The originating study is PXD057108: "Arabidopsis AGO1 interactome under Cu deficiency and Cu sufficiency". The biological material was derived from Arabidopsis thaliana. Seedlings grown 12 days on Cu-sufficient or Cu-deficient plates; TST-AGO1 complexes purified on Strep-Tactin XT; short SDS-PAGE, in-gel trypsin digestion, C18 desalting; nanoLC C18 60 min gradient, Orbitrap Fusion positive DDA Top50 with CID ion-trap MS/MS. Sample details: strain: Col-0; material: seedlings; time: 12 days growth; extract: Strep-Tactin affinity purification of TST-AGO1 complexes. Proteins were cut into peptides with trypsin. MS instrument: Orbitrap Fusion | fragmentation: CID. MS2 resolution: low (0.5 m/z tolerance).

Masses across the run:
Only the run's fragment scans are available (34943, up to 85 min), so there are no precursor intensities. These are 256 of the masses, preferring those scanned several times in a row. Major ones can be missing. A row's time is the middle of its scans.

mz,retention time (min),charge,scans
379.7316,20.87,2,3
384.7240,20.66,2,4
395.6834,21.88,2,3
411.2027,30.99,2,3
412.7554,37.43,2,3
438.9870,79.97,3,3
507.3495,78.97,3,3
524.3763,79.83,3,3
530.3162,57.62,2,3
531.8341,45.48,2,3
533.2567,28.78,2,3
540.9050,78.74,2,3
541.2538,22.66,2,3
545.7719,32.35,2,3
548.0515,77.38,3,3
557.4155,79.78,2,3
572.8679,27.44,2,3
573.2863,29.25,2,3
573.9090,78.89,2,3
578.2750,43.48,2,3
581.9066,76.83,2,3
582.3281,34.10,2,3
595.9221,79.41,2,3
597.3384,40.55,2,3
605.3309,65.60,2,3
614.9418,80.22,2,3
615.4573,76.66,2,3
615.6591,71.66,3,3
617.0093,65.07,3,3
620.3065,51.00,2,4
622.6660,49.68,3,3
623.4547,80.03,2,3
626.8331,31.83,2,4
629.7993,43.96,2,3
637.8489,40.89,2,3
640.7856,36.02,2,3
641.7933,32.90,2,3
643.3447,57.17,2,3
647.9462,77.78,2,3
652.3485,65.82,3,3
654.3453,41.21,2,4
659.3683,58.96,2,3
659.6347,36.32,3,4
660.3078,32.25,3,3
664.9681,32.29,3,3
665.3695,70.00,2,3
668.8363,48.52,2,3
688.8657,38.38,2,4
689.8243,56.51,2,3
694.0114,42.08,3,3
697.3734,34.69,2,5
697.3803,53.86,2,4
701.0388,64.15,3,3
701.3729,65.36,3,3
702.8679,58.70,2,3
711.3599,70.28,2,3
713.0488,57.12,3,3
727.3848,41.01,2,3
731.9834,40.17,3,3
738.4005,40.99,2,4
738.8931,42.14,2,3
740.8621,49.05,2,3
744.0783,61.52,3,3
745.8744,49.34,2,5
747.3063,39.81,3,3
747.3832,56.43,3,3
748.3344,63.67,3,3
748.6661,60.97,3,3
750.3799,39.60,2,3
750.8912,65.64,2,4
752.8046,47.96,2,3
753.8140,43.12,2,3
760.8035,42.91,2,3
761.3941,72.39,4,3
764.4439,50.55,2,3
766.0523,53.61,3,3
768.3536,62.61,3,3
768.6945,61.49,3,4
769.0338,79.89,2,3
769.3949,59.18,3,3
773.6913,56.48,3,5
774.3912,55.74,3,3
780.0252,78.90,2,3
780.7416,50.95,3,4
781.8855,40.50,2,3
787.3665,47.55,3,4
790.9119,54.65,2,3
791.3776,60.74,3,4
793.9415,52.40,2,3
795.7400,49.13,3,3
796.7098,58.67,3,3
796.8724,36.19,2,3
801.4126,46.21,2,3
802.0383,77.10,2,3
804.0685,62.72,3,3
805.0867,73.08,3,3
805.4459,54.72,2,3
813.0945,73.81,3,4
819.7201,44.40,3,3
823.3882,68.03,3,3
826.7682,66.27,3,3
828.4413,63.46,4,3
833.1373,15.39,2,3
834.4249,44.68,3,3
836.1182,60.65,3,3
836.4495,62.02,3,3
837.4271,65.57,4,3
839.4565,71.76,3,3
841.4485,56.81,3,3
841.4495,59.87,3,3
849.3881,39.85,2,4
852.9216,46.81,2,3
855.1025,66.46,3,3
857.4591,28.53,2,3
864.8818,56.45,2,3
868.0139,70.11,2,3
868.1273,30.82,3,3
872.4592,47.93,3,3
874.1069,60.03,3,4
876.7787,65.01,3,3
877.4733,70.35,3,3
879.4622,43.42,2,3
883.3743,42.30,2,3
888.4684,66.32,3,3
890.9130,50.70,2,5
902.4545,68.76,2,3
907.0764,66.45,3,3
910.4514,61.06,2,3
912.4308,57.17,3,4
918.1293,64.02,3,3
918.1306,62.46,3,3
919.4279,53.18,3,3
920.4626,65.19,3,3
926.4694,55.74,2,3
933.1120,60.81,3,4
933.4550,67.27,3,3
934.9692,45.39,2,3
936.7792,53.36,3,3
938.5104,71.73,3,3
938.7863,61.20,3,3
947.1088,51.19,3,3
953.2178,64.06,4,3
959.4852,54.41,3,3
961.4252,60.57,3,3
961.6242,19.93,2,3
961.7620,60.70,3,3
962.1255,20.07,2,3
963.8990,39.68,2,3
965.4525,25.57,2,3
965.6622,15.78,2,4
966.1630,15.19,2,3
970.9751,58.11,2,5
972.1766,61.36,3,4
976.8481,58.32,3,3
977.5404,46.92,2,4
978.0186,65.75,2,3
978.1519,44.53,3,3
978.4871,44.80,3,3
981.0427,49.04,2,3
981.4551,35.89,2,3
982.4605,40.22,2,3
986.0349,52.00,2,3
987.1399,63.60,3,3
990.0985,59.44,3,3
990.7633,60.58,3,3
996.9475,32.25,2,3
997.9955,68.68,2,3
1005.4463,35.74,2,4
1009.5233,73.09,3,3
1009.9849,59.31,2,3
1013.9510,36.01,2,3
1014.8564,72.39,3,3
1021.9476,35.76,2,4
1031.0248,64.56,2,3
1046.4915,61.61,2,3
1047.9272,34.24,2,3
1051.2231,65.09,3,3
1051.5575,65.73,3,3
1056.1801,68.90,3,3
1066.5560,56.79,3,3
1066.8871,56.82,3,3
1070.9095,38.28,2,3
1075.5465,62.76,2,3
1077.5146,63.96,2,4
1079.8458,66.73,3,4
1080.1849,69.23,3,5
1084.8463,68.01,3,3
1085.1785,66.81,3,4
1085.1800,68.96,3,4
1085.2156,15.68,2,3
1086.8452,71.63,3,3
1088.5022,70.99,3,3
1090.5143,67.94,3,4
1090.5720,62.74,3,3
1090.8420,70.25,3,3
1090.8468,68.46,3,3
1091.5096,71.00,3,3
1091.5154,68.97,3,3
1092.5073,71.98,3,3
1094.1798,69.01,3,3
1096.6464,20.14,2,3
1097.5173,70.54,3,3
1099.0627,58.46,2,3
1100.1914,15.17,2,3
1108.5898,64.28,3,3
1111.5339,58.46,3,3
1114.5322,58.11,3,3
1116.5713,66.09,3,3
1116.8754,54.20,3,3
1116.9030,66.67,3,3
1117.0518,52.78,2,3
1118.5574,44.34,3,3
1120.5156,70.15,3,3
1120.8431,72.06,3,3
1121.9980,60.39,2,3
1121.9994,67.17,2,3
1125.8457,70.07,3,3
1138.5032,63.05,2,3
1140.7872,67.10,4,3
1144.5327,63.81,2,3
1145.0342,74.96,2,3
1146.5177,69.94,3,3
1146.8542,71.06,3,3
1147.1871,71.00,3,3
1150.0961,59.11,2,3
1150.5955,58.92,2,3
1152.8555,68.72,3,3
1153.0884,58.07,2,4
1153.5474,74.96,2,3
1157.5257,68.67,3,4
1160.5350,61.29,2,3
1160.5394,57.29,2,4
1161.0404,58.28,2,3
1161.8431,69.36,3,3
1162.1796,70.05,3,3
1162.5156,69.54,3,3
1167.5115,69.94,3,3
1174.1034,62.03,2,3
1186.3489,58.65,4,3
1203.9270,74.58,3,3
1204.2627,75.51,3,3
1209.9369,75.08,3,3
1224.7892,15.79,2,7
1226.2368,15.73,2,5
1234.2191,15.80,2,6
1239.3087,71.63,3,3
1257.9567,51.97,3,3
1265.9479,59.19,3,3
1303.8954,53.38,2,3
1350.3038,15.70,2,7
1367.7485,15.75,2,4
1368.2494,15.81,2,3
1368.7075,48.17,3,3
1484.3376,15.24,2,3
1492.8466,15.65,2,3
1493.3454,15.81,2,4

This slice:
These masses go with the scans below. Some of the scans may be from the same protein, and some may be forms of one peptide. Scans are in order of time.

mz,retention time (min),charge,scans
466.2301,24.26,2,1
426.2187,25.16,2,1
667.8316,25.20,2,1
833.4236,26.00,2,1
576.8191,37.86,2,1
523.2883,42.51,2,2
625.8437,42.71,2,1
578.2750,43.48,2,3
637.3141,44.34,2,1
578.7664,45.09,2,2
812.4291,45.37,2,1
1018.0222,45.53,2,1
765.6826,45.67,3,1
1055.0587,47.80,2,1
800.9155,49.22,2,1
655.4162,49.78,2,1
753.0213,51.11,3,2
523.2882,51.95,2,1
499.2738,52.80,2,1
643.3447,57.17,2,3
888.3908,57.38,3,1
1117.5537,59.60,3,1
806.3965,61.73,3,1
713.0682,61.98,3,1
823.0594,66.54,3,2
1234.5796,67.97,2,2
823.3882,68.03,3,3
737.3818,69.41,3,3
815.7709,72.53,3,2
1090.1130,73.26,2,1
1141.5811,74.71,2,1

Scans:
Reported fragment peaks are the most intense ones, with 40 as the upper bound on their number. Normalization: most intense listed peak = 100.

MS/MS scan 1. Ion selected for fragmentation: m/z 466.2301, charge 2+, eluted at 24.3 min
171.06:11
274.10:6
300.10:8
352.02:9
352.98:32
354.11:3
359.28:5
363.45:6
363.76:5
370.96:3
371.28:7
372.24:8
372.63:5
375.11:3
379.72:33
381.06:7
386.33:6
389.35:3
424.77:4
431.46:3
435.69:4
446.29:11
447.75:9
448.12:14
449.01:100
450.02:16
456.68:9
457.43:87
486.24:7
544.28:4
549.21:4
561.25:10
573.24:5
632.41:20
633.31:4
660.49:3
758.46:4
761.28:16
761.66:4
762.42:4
Peaks accounted for:
- 359.28: y3+ +SPR
- 446.29: y4+ +S
- 561.25: y5+ +D
- 632.41: y6+ +A
- 761.28: y7+ +E
- 171.06: b2+ +GI
- 300.10: b3+ +E
- 371.28: b4+ +A
- 486.24: b5+ +D
- 573.24: b6+ +S
- 660.49: b7+ +S
- 544.28: y5-NH3+
- 457.43: p-H2O++
- 633.31: y6+ 13C
Likeliest peptide: GIEADSSPR - 99%

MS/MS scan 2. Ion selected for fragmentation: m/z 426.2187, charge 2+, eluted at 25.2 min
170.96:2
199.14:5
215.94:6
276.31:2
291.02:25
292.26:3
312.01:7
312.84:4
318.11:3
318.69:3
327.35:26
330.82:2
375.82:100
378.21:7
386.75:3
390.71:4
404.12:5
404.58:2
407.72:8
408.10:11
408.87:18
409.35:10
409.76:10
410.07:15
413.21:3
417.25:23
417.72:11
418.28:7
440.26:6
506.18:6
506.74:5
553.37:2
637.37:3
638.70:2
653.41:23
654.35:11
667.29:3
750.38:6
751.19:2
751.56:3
Peaks accounted for:
- 291.02: y3+ +SGK
- 378.21: y4+ +S
- 506.18: y5+ +Q
- 653.41: y6+ +F
- 327.35: y6++
- 750.38: y7+ +P
- 375.82: y7++
- 199.14: b2+ +TP
- 417.25: p-H2O++
- 654.35: y6+ 13C
- 751.19: y7+ 13C
Likeliest peptide: TPFQSSGK - 99%

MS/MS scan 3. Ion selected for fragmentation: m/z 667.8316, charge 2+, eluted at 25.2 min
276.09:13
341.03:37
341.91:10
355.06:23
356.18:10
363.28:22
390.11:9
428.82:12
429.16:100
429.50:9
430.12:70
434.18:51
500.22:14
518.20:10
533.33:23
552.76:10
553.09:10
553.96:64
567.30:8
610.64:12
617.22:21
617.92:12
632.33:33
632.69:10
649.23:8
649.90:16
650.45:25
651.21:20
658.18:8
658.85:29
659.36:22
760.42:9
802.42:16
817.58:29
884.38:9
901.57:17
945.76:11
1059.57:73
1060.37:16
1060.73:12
Peaks accounted for:
- 363.28: y3+ +STR
- 434.18: y4+ +A
- 533.33: y5+ +V
- 632.33: y6+ +V
- 760.42: y7+ +Q
- 817.58: y8+ +G
- 945.76: y9+ +Q
- 1059.57: y11+ +GG
- 390.11: b4+
- 518.20: b5+ +Q
- 802.42: b8+ +GQV
- 901.57: b9+ +V
- 500.22: b5-H2O+
- 884.38: b9-NH3+
- 276.09: b2+ or y2+
- 658.85: p-H2O++
- 1060.37: y11+ 13C
Likeliest peptide: TC(+71.04)GGQGQVVASTR - 75%; another sequence or form - 25%

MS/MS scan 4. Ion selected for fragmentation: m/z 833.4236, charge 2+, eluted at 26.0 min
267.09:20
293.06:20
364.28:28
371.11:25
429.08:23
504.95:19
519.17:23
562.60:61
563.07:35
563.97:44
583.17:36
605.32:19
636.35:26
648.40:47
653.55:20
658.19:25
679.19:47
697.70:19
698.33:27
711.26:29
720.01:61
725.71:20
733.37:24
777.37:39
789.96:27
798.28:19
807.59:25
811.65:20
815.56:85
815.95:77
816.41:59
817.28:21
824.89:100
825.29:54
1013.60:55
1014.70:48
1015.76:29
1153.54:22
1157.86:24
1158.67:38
Peaks accounted for:
- 815.56: y8+
- 1013.60: y10+ +PT
- 777.37: y16++
- 653.55: b7+
- 636.35: b7-NH3+
- 733.37: b8-NH3+ or y15++
- 825.29: p-NH3++
Likeliest peptide: ISGNHGSPTASVAQSPR - 90%

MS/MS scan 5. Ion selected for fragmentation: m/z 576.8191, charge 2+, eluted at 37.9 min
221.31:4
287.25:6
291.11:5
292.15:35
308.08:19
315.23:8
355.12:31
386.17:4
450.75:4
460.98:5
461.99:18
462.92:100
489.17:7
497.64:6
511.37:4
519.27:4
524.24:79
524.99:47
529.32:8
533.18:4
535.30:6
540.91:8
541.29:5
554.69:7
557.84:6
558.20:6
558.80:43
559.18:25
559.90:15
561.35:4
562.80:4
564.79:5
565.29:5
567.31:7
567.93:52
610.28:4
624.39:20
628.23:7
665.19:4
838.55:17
Peaks accounted for:
- 624.39: y5+
- 838.55: y7+ +TI
- 315.23: b4+
- 529.32: b6+ +TI
- 511.37: b6-H2O+
- 287.25: a4+
- 567.93: p-H2O++
Likeliest peptide: GTGVTIVSYQK - 90%

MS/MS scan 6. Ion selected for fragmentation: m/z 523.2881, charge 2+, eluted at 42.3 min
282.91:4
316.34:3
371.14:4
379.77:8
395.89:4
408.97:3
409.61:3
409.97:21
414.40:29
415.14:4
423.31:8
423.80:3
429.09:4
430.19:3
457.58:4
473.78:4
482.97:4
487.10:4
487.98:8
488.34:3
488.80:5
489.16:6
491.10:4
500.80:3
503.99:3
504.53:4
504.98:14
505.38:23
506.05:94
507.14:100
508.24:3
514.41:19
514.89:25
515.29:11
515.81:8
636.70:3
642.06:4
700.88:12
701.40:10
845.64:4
Peaks accounted for: -
Likeliest peptide: unknown

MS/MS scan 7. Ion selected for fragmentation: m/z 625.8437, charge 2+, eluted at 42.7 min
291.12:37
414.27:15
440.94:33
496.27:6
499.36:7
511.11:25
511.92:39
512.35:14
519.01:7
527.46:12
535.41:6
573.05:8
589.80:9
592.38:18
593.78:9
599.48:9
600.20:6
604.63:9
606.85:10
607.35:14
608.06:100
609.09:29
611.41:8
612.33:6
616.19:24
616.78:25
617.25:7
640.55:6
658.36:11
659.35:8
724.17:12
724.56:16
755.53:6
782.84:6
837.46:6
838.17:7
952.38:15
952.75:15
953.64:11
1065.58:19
Peaks accounted for:
- 496.27: y4+
- 611.41: y5+ +D
- 724.56: y6+ +I
- 837.46: y7+ +L
- 952.75: y8+ +D
- 1065.58: y9+ +I
- 414.27: b4+
- 527.46: b5+ +L
- 640.55: b6+ +I
- 755.53: b7+ +D
- 499.36: a5+
- 616.78: p-H2O++
- 953.64: y8+ 13C
Likeliest peptide: GKIDLIDSYAR - 99%

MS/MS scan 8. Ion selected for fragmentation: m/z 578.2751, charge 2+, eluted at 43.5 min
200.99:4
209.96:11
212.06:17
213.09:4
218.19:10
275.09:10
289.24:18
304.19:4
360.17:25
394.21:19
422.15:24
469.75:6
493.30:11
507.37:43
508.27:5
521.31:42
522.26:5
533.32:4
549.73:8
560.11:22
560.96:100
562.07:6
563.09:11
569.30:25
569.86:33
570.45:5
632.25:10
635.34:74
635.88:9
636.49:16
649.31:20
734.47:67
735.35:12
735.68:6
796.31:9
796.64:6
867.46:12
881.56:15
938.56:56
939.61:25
Peaks accounted for:
- 289.24: y2+ +NR
- 360.17: y3+ +A
- 507.37: y4+ +F
- 635.34: y5+ +Q
- 734.47: y6+ +V
- 881.56: y7+ +F
- 938.56: y8+ +G
- 469.75: y8++
- 549.73: y9++ +C(+57.02)
- 218.19: b2+ +GC(+57.02)
- 275.09: b3+ +G
- 422.15: b4+ +F
- 521.31: b5+ +V
- 649.31: b6+ +Q
- 796.31: b7+ +F
- 867.46: b8+ +A
- 632.25: b6-NH3+
- 394.21: a4+
- 493.30: a5+
- 569.30: p-H2O++
- 508.27: y4+ 13C
- 522.26: b5+ 13C
- 735.35: y6+ 13C
- 939.61: y8+ 13C
Likeliest peptide: GC(+57.02)GFVQFANR - 99%

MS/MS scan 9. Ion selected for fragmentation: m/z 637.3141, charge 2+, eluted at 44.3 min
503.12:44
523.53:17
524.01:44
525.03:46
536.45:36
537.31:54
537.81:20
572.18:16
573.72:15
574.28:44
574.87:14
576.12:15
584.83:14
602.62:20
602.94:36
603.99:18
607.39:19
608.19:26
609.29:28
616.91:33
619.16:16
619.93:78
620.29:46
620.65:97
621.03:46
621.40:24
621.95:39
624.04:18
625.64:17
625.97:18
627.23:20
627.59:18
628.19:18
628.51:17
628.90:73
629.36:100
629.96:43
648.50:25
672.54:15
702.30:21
Peaks accounted for: -
Likeliest peptide: no confident match

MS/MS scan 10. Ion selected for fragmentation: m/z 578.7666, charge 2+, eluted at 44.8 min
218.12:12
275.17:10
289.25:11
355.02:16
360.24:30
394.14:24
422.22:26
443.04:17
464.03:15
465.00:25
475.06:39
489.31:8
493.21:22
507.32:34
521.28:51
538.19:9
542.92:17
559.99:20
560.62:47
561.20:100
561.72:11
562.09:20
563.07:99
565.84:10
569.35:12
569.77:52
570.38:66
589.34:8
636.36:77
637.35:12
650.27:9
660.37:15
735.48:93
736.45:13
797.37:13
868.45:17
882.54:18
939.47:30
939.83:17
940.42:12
Compared with scan 8, the neutral mass is about 0.98 Da heavier. Recurring here: that scan's b2+, b3+, b4+, b5+, y2+, y3+ and y4+.
Peaks accounted for:
- 289.25: y2+ +NR
- 360.24: y3+ +A
- 507.32: y4+ +F
- 636.36: y5+ +Q(+0.98)
- 735.48: y6+ +V
- 882.54: y7+ +F
- 939.47: y8+ +G
- 218.12: b2+ +GC(+57.02)
- 275.17: b3+ +G
- 422.22: b4+ +F
- 521.28: b5+ +V
- 650.27: b6+ +Q(+0.98)
- 797.37: b7+ +F
- 868.45: b8+ +A
- 489.31: y4-H2O+
- 394.14: a4+
- 569.77: p-H2O++
- 637.35: y5+ 13C
- 736.45: y6+ 13C
Likeliest peptide: GC(+57.02)GFVQ(+0.98)FANR - 99%

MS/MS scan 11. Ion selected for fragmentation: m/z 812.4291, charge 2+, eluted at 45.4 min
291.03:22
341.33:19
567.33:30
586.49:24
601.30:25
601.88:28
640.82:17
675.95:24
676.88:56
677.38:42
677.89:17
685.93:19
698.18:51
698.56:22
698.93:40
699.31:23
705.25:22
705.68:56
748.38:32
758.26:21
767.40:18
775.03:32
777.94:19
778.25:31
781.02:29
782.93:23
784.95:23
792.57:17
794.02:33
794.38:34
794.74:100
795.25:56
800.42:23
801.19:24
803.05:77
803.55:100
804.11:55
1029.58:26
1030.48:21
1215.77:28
Peaks accounted for:
- 586.49: y5+
- 1029.58: y9+
- 1215.77: y11+ +DA
- 676.88: y12++ +H
- 705.68: y13++ +G
- 675.95: b13++
- 567.33: a6+
- 803.55: p-H2O++
- 1030.48: y9+ 13C
Likeliest peptide: TLGHDASENILQAVR - 99%

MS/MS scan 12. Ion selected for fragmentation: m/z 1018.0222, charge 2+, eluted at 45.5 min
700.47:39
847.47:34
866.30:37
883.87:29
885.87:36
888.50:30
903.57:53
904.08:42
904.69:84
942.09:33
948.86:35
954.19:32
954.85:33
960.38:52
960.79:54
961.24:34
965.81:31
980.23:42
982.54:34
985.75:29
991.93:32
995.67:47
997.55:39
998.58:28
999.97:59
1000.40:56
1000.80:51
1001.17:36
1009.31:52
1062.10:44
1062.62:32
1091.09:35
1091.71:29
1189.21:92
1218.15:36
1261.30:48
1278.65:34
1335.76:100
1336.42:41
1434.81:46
Peaks accounted for: -
Likeliest peptide: unidentified

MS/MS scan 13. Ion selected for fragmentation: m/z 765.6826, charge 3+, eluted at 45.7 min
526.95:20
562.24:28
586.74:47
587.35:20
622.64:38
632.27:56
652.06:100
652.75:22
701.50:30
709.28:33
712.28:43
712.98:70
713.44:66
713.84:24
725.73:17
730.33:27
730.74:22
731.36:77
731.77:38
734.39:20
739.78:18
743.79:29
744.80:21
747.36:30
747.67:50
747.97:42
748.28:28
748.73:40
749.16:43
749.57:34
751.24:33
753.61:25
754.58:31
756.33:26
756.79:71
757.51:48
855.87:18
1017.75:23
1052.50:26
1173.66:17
Peaks accounted for:
- 586.74: y10++
- 622.64: y11++ +A
- 1052.50: b10+
- 526.95: b10++
- 562.24: b11++ +A
Likeliest peptide: (+42.01)-MNHGGNTQAVAPMDPNSIENR - 60%; another sequence or form - 40%

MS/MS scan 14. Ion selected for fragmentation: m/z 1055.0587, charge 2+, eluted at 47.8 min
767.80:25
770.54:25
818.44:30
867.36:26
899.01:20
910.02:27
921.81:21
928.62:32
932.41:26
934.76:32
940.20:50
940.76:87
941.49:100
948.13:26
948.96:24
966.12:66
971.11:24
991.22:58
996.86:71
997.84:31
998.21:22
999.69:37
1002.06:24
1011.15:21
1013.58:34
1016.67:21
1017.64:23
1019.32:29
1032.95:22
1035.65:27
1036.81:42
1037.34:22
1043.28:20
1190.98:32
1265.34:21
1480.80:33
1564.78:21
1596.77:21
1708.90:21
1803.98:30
Peaks accounted for:
- 932.41: b10+
- 1019.32: b11+ +S
Likeliest peptide: GTGGKIDGFVSGIGTGGTITGAGK with an M+1 precursor - 40%; KPNGFNISNGNGSVPPTPRR - 20%; another sequence or form - 40%
The fragments do not clearly separate these candidates.

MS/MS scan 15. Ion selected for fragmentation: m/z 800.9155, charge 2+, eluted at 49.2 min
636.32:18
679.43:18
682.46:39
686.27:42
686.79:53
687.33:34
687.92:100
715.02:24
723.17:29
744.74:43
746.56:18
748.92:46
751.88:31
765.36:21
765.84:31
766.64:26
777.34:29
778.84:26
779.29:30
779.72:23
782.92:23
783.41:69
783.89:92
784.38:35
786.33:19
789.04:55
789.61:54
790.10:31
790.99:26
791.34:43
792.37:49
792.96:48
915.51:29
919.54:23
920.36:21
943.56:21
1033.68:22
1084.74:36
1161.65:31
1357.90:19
Peaks accounted for:
- 919.54: y8+
- 686.79: y12++
- 682.46: b6+
- 786.33: y7-H2O+
Likeliest peptide: VEIVQLDESNGEIR - 60%; another sequence or form - 40%

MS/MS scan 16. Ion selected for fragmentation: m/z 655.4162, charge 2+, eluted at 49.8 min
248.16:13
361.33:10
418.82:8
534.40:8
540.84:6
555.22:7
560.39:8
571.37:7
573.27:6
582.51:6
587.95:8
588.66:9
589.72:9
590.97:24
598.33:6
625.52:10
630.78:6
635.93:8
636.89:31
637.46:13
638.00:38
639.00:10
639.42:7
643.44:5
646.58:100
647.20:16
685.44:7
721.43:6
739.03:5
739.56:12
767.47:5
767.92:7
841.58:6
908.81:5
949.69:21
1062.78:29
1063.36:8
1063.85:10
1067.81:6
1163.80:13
Peaks accounted for:
- 248.16: y2+ +TK
- 361.33: y3+ +L
- 571.37: y5+ +PL
- 685.44: y6+ +N
- 841.58: y7+ +R
- 1067.81: y9+ +LI
- 534.40: y9++
- 590.97: y10++ +I
- 625.52: b5+
- 739.56: b6+ +N
- 418.82: b7++ +P
- 949.69: b8+ +L
- 1062.78: b9+ +L
- 1163.80: b10+ +T
- 721.43: b6-H2O+
- 646.58: p-H2O++
Likeliest peptide: EILIRNPLLTK - 99%

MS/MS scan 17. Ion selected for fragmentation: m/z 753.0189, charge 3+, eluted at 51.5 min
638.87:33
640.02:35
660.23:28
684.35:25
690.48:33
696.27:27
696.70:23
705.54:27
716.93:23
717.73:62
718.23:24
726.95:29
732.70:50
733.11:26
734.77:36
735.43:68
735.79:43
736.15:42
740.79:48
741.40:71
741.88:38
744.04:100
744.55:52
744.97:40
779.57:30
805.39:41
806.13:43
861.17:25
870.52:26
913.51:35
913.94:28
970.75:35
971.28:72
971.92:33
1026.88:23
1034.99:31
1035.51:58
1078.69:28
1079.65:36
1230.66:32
Peaks accounted for: -
Likeliest peptide: none found

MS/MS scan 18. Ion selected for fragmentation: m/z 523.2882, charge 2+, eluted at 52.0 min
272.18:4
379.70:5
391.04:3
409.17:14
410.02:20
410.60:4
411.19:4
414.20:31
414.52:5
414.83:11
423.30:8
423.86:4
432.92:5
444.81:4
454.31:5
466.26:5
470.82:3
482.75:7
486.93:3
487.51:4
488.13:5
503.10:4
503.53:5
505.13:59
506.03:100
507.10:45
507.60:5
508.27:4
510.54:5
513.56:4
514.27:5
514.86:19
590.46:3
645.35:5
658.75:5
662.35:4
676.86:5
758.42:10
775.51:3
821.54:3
Peaks accounted for:
- 645.35: y5+
- 272.18: b3+ +LSA
- 758.42: b7+
- 414.20: y7-H2O++
Likeliest peptide: LSAENKDIR - 70%; LSSPATLNSR - 5%; another sequence or form - 25%
The fragments do not clearly separate these candidates.

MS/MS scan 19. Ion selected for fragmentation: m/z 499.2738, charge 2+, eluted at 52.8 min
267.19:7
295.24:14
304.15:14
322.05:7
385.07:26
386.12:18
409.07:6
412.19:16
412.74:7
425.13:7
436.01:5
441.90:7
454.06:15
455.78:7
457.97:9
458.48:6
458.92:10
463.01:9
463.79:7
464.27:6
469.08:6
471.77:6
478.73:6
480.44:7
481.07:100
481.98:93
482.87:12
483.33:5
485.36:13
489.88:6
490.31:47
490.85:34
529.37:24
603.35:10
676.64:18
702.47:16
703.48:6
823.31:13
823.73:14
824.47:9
Peaks accounted for: -
Likeliest peptide: not identified

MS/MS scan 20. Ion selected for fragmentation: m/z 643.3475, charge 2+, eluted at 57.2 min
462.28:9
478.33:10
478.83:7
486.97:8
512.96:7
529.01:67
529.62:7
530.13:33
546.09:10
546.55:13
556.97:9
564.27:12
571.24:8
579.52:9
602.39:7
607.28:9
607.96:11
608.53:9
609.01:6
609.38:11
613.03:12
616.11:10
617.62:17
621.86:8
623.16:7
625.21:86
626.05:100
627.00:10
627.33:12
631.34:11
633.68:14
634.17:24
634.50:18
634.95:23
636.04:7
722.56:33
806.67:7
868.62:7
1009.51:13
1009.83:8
Peaks accounted for:
- 462.28: y4+
- 609.38: y5+ +F
- 722.56: y6+ +L
- 1009.51: y9+ +STV
- 564.27: b5+
- 806.67: b7-H2O+
- 634.50: p-H2O++
Likeliest peptide: YLSTVLFDATR - 90%

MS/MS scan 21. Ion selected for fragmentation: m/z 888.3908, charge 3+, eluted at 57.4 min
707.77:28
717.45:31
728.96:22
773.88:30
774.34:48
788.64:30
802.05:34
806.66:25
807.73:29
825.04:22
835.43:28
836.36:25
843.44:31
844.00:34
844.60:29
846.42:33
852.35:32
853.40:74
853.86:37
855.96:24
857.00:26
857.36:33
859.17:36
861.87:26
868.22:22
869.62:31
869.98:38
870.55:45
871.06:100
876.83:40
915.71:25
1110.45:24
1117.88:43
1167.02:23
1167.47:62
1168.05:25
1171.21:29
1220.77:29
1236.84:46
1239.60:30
Peaks accounted for:
- 1167.47: b11+
- 807.73: b15++
- 1117.88: b22++
- 1167.02: b23++ +V
Likeliest peptide: GQGYNNGYANQDSNMYATAAAAVPGAS - 60%; another sequence or form - 40%

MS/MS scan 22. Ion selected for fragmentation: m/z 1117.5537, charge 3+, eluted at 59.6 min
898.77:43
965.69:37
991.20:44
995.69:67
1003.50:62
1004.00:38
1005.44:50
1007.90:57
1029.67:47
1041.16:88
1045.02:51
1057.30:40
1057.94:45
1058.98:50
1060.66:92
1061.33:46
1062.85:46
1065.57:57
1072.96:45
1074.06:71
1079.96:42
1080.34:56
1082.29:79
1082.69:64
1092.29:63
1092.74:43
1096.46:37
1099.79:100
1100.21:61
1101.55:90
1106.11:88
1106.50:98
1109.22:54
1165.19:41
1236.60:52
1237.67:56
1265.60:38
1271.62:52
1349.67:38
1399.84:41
Peaks accounted for:
- 1005.44: y8+
- 1092.29: y9+ +S
- 1236.60: y11+ +SG
- 1003.50: y18++
- 1061.33: y19++ +N(+0.98)
- 1057.94: b20++
- 1101.55: b21++ +S
- 1265.60: b25++
Likeliest peptide: GKLEASPSFSLLN(+0.98)AQQSQQVSGSPSWWSQSK - 15%; GKLEASPSFSLLNAQQSQ(+0.98)QVSGSPSWWSQSK - 10%; GKLEASPSFSLLNAQQ(+0.98)SQQVSGSPSWWSQSK - 10%; GKLEASPSFSLLNAQ(+0.98)QSQQVSGSPSWWSQSK - 10%; another sequence or form - 55%
The doubt is over which residue is modified.

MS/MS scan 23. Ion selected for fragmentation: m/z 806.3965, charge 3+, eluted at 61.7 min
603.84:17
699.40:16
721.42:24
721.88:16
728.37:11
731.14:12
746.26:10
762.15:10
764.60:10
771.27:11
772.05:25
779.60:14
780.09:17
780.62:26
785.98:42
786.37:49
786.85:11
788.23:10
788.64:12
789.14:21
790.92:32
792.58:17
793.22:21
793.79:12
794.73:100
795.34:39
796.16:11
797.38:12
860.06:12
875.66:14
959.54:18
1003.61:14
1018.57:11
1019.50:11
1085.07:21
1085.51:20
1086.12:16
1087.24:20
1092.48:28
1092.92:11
Peaks accounted for:
- 721.42: y6+
- 875.66: y8+ +PG
- 772.05: b14++
Likeliest peptide: KSFFDDSVPSTPAYPGNLFAEK - 60%; another sequence or form - 40%

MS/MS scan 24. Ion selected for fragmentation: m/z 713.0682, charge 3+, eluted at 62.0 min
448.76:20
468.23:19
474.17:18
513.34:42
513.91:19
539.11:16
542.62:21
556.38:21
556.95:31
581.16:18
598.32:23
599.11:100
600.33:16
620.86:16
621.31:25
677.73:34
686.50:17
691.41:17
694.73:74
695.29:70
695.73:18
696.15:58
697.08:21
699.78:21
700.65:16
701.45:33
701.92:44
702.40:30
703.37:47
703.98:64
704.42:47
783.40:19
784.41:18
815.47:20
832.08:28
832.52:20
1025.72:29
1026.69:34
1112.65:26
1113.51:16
Peaks accounted for:
- 474.17: y4+
- 702.40: y6+ +DI
- 815.47: y7+ +L
- 1025.72: y9+ +PL
- 1112.65: y10+ +S
- 556.95: y10++
- 621.31: y11++ +Q
- 677.73: y12++ +I
- 598.32: b6+
- 783.40: b8+ +NA
- 448.76: b9++ +I
- 556.38: b11++ +QS
- 832.08: b16++
- 468.23: b5-NH3+
- 1113.51: y10+ 13C
Likeliest peptide: ARDAALNAIQSPLLDIGIER with an M+1 precursor - 90%

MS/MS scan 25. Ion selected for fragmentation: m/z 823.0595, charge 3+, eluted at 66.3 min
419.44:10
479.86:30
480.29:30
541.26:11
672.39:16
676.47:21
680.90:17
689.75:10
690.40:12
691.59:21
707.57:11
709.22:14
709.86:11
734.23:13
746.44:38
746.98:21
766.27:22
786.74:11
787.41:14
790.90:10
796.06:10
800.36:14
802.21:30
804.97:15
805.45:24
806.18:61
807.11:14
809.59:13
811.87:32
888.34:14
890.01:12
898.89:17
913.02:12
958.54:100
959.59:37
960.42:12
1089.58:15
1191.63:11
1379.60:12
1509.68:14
Peaks accounted for:
- 419.44: y3+ +PFR
- 676.47: y5+ +EQ
- 958.54: y8+ +PNA
- 479.86: y8++
- 1089.58: y9+ +M
- 790.90: y14++
- 898.89: y16++ +QS
- 672.39: b7+
- 800.36: b8+ +Q
- 689.75: b14++
- 1509.68: b15+ +M
- 541.26: b6-H2O+
- 680.90: b14-H2O++
- 746.44: b15-H2O++
- 959.59: y8+ 13C
Likeliest peptide: SAAEEALQSFSGVTMPNAEQPFR - 90%

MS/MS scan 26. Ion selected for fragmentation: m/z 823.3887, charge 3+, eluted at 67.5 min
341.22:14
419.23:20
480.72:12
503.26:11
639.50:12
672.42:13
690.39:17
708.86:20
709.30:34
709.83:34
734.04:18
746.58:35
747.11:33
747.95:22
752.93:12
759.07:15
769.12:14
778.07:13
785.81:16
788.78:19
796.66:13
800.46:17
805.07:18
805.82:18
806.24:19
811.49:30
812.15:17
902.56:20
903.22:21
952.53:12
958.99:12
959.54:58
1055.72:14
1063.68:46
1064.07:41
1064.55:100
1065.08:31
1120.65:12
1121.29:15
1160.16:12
Peaks accounted for:
- 419.23: y3+ +PFR
- 959.54: y8+
- 1055.72: y19++
- 672.42: b7+
- 800.46: b8+ +Q
- 639.50: b13++
- 708.86: y13-H2O++
- 341.22: b4-H2O+
- 746.58: b15-H2O++
- 952.53: b19-H2O++
Likeliest peptide: SAAEEALQSFSGVTMPN(+0.98)AEQPFR - 40%; SAAEEALQSFSGVTMPNAEQ(+0.98)PFR - 30%; another sequence or form - 30%
The doubt is over which residue is modified.

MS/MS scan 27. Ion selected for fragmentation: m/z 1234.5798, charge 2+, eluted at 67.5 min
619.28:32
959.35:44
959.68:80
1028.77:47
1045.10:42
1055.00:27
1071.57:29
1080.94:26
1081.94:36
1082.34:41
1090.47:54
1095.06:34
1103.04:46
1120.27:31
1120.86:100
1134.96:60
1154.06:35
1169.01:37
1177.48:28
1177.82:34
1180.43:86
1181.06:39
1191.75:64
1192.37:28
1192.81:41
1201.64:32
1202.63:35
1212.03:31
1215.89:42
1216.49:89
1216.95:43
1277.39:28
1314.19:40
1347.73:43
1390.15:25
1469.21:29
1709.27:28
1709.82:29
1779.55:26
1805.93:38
Peaks accounted for:
- 959.68: y8+
- 1090.47: y9+ +M
- 1191.75: y10+ +T
- 1347.73: y12+ +GV
- 1120.27: y20++
- 1277.39: b13+
Likeliest peptide: SAAEEALQSFSGVTMPN(+0.98)AEQPFR - 30%; SAAEEALQSFSGVTMPNAEQ(+0.98)PFR - 25%; another sequence or form - 45%
The doubt is over which residue is modified.

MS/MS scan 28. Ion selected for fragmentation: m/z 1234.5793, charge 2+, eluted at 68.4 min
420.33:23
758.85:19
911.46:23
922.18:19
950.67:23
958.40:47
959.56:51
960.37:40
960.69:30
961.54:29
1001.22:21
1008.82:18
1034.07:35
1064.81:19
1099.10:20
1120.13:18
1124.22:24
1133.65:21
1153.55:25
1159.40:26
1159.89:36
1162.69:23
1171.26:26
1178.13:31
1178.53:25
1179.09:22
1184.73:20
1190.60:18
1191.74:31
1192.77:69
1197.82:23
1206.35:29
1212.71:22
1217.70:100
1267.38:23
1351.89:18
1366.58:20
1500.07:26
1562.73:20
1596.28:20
Peaks accounted for: -
Likeliest peptide: unassigned

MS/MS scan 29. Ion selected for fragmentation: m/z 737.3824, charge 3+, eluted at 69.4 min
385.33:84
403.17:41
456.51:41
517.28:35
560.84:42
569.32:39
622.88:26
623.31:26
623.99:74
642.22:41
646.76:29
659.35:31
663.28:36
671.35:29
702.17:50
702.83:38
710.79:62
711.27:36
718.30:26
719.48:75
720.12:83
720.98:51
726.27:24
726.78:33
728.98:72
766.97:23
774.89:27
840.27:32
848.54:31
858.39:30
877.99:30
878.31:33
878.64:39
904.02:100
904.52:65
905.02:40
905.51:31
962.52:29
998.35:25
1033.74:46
Peaks accounted for: -
Likeliest peptide: none found

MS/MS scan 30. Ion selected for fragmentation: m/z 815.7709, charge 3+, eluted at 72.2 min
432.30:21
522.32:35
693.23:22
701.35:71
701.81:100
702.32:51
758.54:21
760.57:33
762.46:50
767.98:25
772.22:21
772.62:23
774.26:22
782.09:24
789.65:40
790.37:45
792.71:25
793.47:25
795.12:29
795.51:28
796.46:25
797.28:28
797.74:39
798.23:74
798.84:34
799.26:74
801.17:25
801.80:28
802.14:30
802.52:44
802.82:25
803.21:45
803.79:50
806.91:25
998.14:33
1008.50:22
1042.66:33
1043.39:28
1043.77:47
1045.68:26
Peaks accounted for:
- 522.32: y10++
- 701.81: b13++
- 1043.39: y10+ or b20++
Likeliest peptide: VMRALGDYLGVKVHAC(+57.02)VGGTSVR - 60%; another sequence or form - 40%

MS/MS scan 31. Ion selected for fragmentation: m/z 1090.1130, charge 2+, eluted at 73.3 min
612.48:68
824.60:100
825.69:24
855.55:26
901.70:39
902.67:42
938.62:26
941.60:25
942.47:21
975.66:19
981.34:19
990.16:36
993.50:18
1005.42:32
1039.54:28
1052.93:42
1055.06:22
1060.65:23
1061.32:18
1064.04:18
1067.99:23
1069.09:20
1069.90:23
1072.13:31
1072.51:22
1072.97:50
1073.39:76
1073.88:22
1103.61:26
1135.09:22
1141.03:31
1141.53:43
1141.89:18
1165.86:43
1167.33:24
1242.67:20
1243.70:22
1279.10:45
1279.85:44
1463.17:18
Peaks accounted for:
- 612.48: y5+
- 824.60: y7+ +PD
- 1165.86: y10+ +EVI
- 1279.10: y11+ +I
- 901.70: b10+
- 1242.67: b13+ +IEV
- 825.69: y7+ 13C
Likeliest peptide: GGSPGDLFAVIEVIPDPVLKR - 90%

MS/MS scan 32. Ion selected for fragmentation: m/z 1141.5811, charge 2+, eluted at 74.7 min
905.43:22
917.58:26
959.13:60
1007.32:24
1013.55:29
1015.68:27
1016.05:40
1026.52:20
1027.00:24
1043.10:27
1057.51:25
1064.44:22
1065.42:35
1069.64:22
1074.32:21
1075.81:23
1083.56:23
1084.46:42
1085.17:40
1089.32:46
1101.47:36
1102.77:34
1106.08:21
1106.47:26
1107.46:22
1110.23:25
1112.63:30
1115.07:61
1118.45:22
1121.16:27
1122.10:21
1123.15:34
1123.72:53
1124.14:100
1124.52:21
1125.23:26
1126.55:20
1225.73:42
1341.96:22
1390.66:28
Peaks accounted for:
- 1057.51: y9+
- 1084.46: y20++
- 1013.55: b10+
- 1126.55: b11+ +L
- 1225.73: b12+ +V
- 959.13: b18++
- 1089.32: b20++ +IF
Likeliest peptide: DPLESIDSGVLVSEKFAEIFS - 90%

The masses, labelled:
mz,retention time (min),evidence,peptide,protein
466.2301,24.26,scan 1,GIEADSSPR,Calcium-binding EF hand family protein (A0A654ECX6)
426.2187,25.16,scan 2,TPFQSSGK,NUP35
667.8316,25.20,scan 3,TC(+71.04)GGQGQVVASTR (uncertain),"Uncharacterized protein (A0A5S9Y0X2), if the peptide is right"
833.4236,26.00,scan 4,ISGNHGSPTASVAQSPR,LARP1C
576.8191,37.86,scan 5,GTGVTIVSYQK,LACS7
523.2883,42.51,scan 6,unknown,-
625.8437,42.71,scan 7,GKIDLIDSYAR,Pentatricopeptide repeat (PPR) superfamily protein (Q8VYZ8)
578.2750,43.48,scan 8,GC(+57.02)GFVQFANR,RBP47A
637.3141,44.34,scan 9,unknown,-
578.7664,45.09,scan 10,GC(+57.02)GFVQ(+0.98)FANR,RBP47A
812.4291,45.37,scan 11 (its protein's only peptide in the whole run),TLGHDASENILQAVR,APY2 (rests on one peptide)
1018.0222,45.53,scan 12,unknown,-
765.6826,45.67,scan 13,(+42.01)-MNHGGNTQAVAPMDPNSIENR (uncertain),"SAC3A, if the peptide is right"
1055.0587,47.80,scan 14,GTGGKIDGFVSGIGTGGTITGAGK with an M+1 precursor (only a guess),"OASA1, if the peptide is right"
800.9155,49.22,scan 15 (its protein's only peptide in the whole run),VEIVQLDESNGEIR (uncertain),"LWD1 (or a close relative), if the peptide is right (rests on one peptide)"
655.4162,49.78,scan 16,EILIRNPLLTK,ESP1 (A0A178W8Y4)
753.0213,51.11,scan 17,unknown,-
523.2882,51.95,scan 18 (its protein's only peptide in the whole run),LSAENKDIR (uncertain),"KIN12D, if the peptide is right (rests on one peptide)"
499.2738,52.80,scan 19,unknown,-
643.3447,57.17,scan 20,YLSTVLFDATR,OASA1
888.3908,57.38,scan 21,GQGYNNGYANQDSNMYATAAAAVPGAS (uncertain),"RBP47A, if the peptide is right"
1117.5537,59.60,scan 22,GKLEASPSFSLLN(+0.98)AQQSQQVSGSPSWWSQSK (only a guess),"NUP35, if the peptide is right"
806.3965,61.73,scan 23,KSFFDDSVPSTPAYPGNLFAEK (uncertain),"Calcium-binding EF hand family protein (A0A654ECX6), if the peptide is right"
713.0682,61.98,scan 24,ARDAALNAIQSPLLDIGIER with an M+1 precursor,FTSZ2-1 (or a close relative)
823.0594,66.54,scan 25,SAAEEALQSFSGVTMPNAEQPFR,RBP47A
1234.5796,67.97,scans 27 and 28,SAAEEALQSFSGVTMPN(+0.98)AEQPFR (only a guess),"RBP47A, if the peptide is right"
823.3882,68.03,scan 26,SAAEEALQSFSGVTMPN(+0.98)AEQPFR (only a guess),"RBP47A, if the peptide is right"
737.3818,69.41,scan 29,unknown,-
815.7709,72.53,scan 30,VMRALGDYLGVKVHAC(+57.02)VGGTSVR (uncertain),"EIF4A1, if the peptide is right"
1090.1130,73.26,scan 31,GGSPGDLFAVIEVIPDPVLKR,Uncharacterized protein (A0A5S9Y0X2)
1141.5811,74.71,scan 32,DPLESIDSGVLVSEKFAEIFS,CHLI1

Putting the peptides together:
- Scans 8, 10 and 25: 2 peptides of Polyadenylate-binding protein RBP47A (RBP47A, F4I3B3). These scans cover residues 171-193 and 363-372 of its 445 residues. Scans 21, 26 and 27 may belong here too.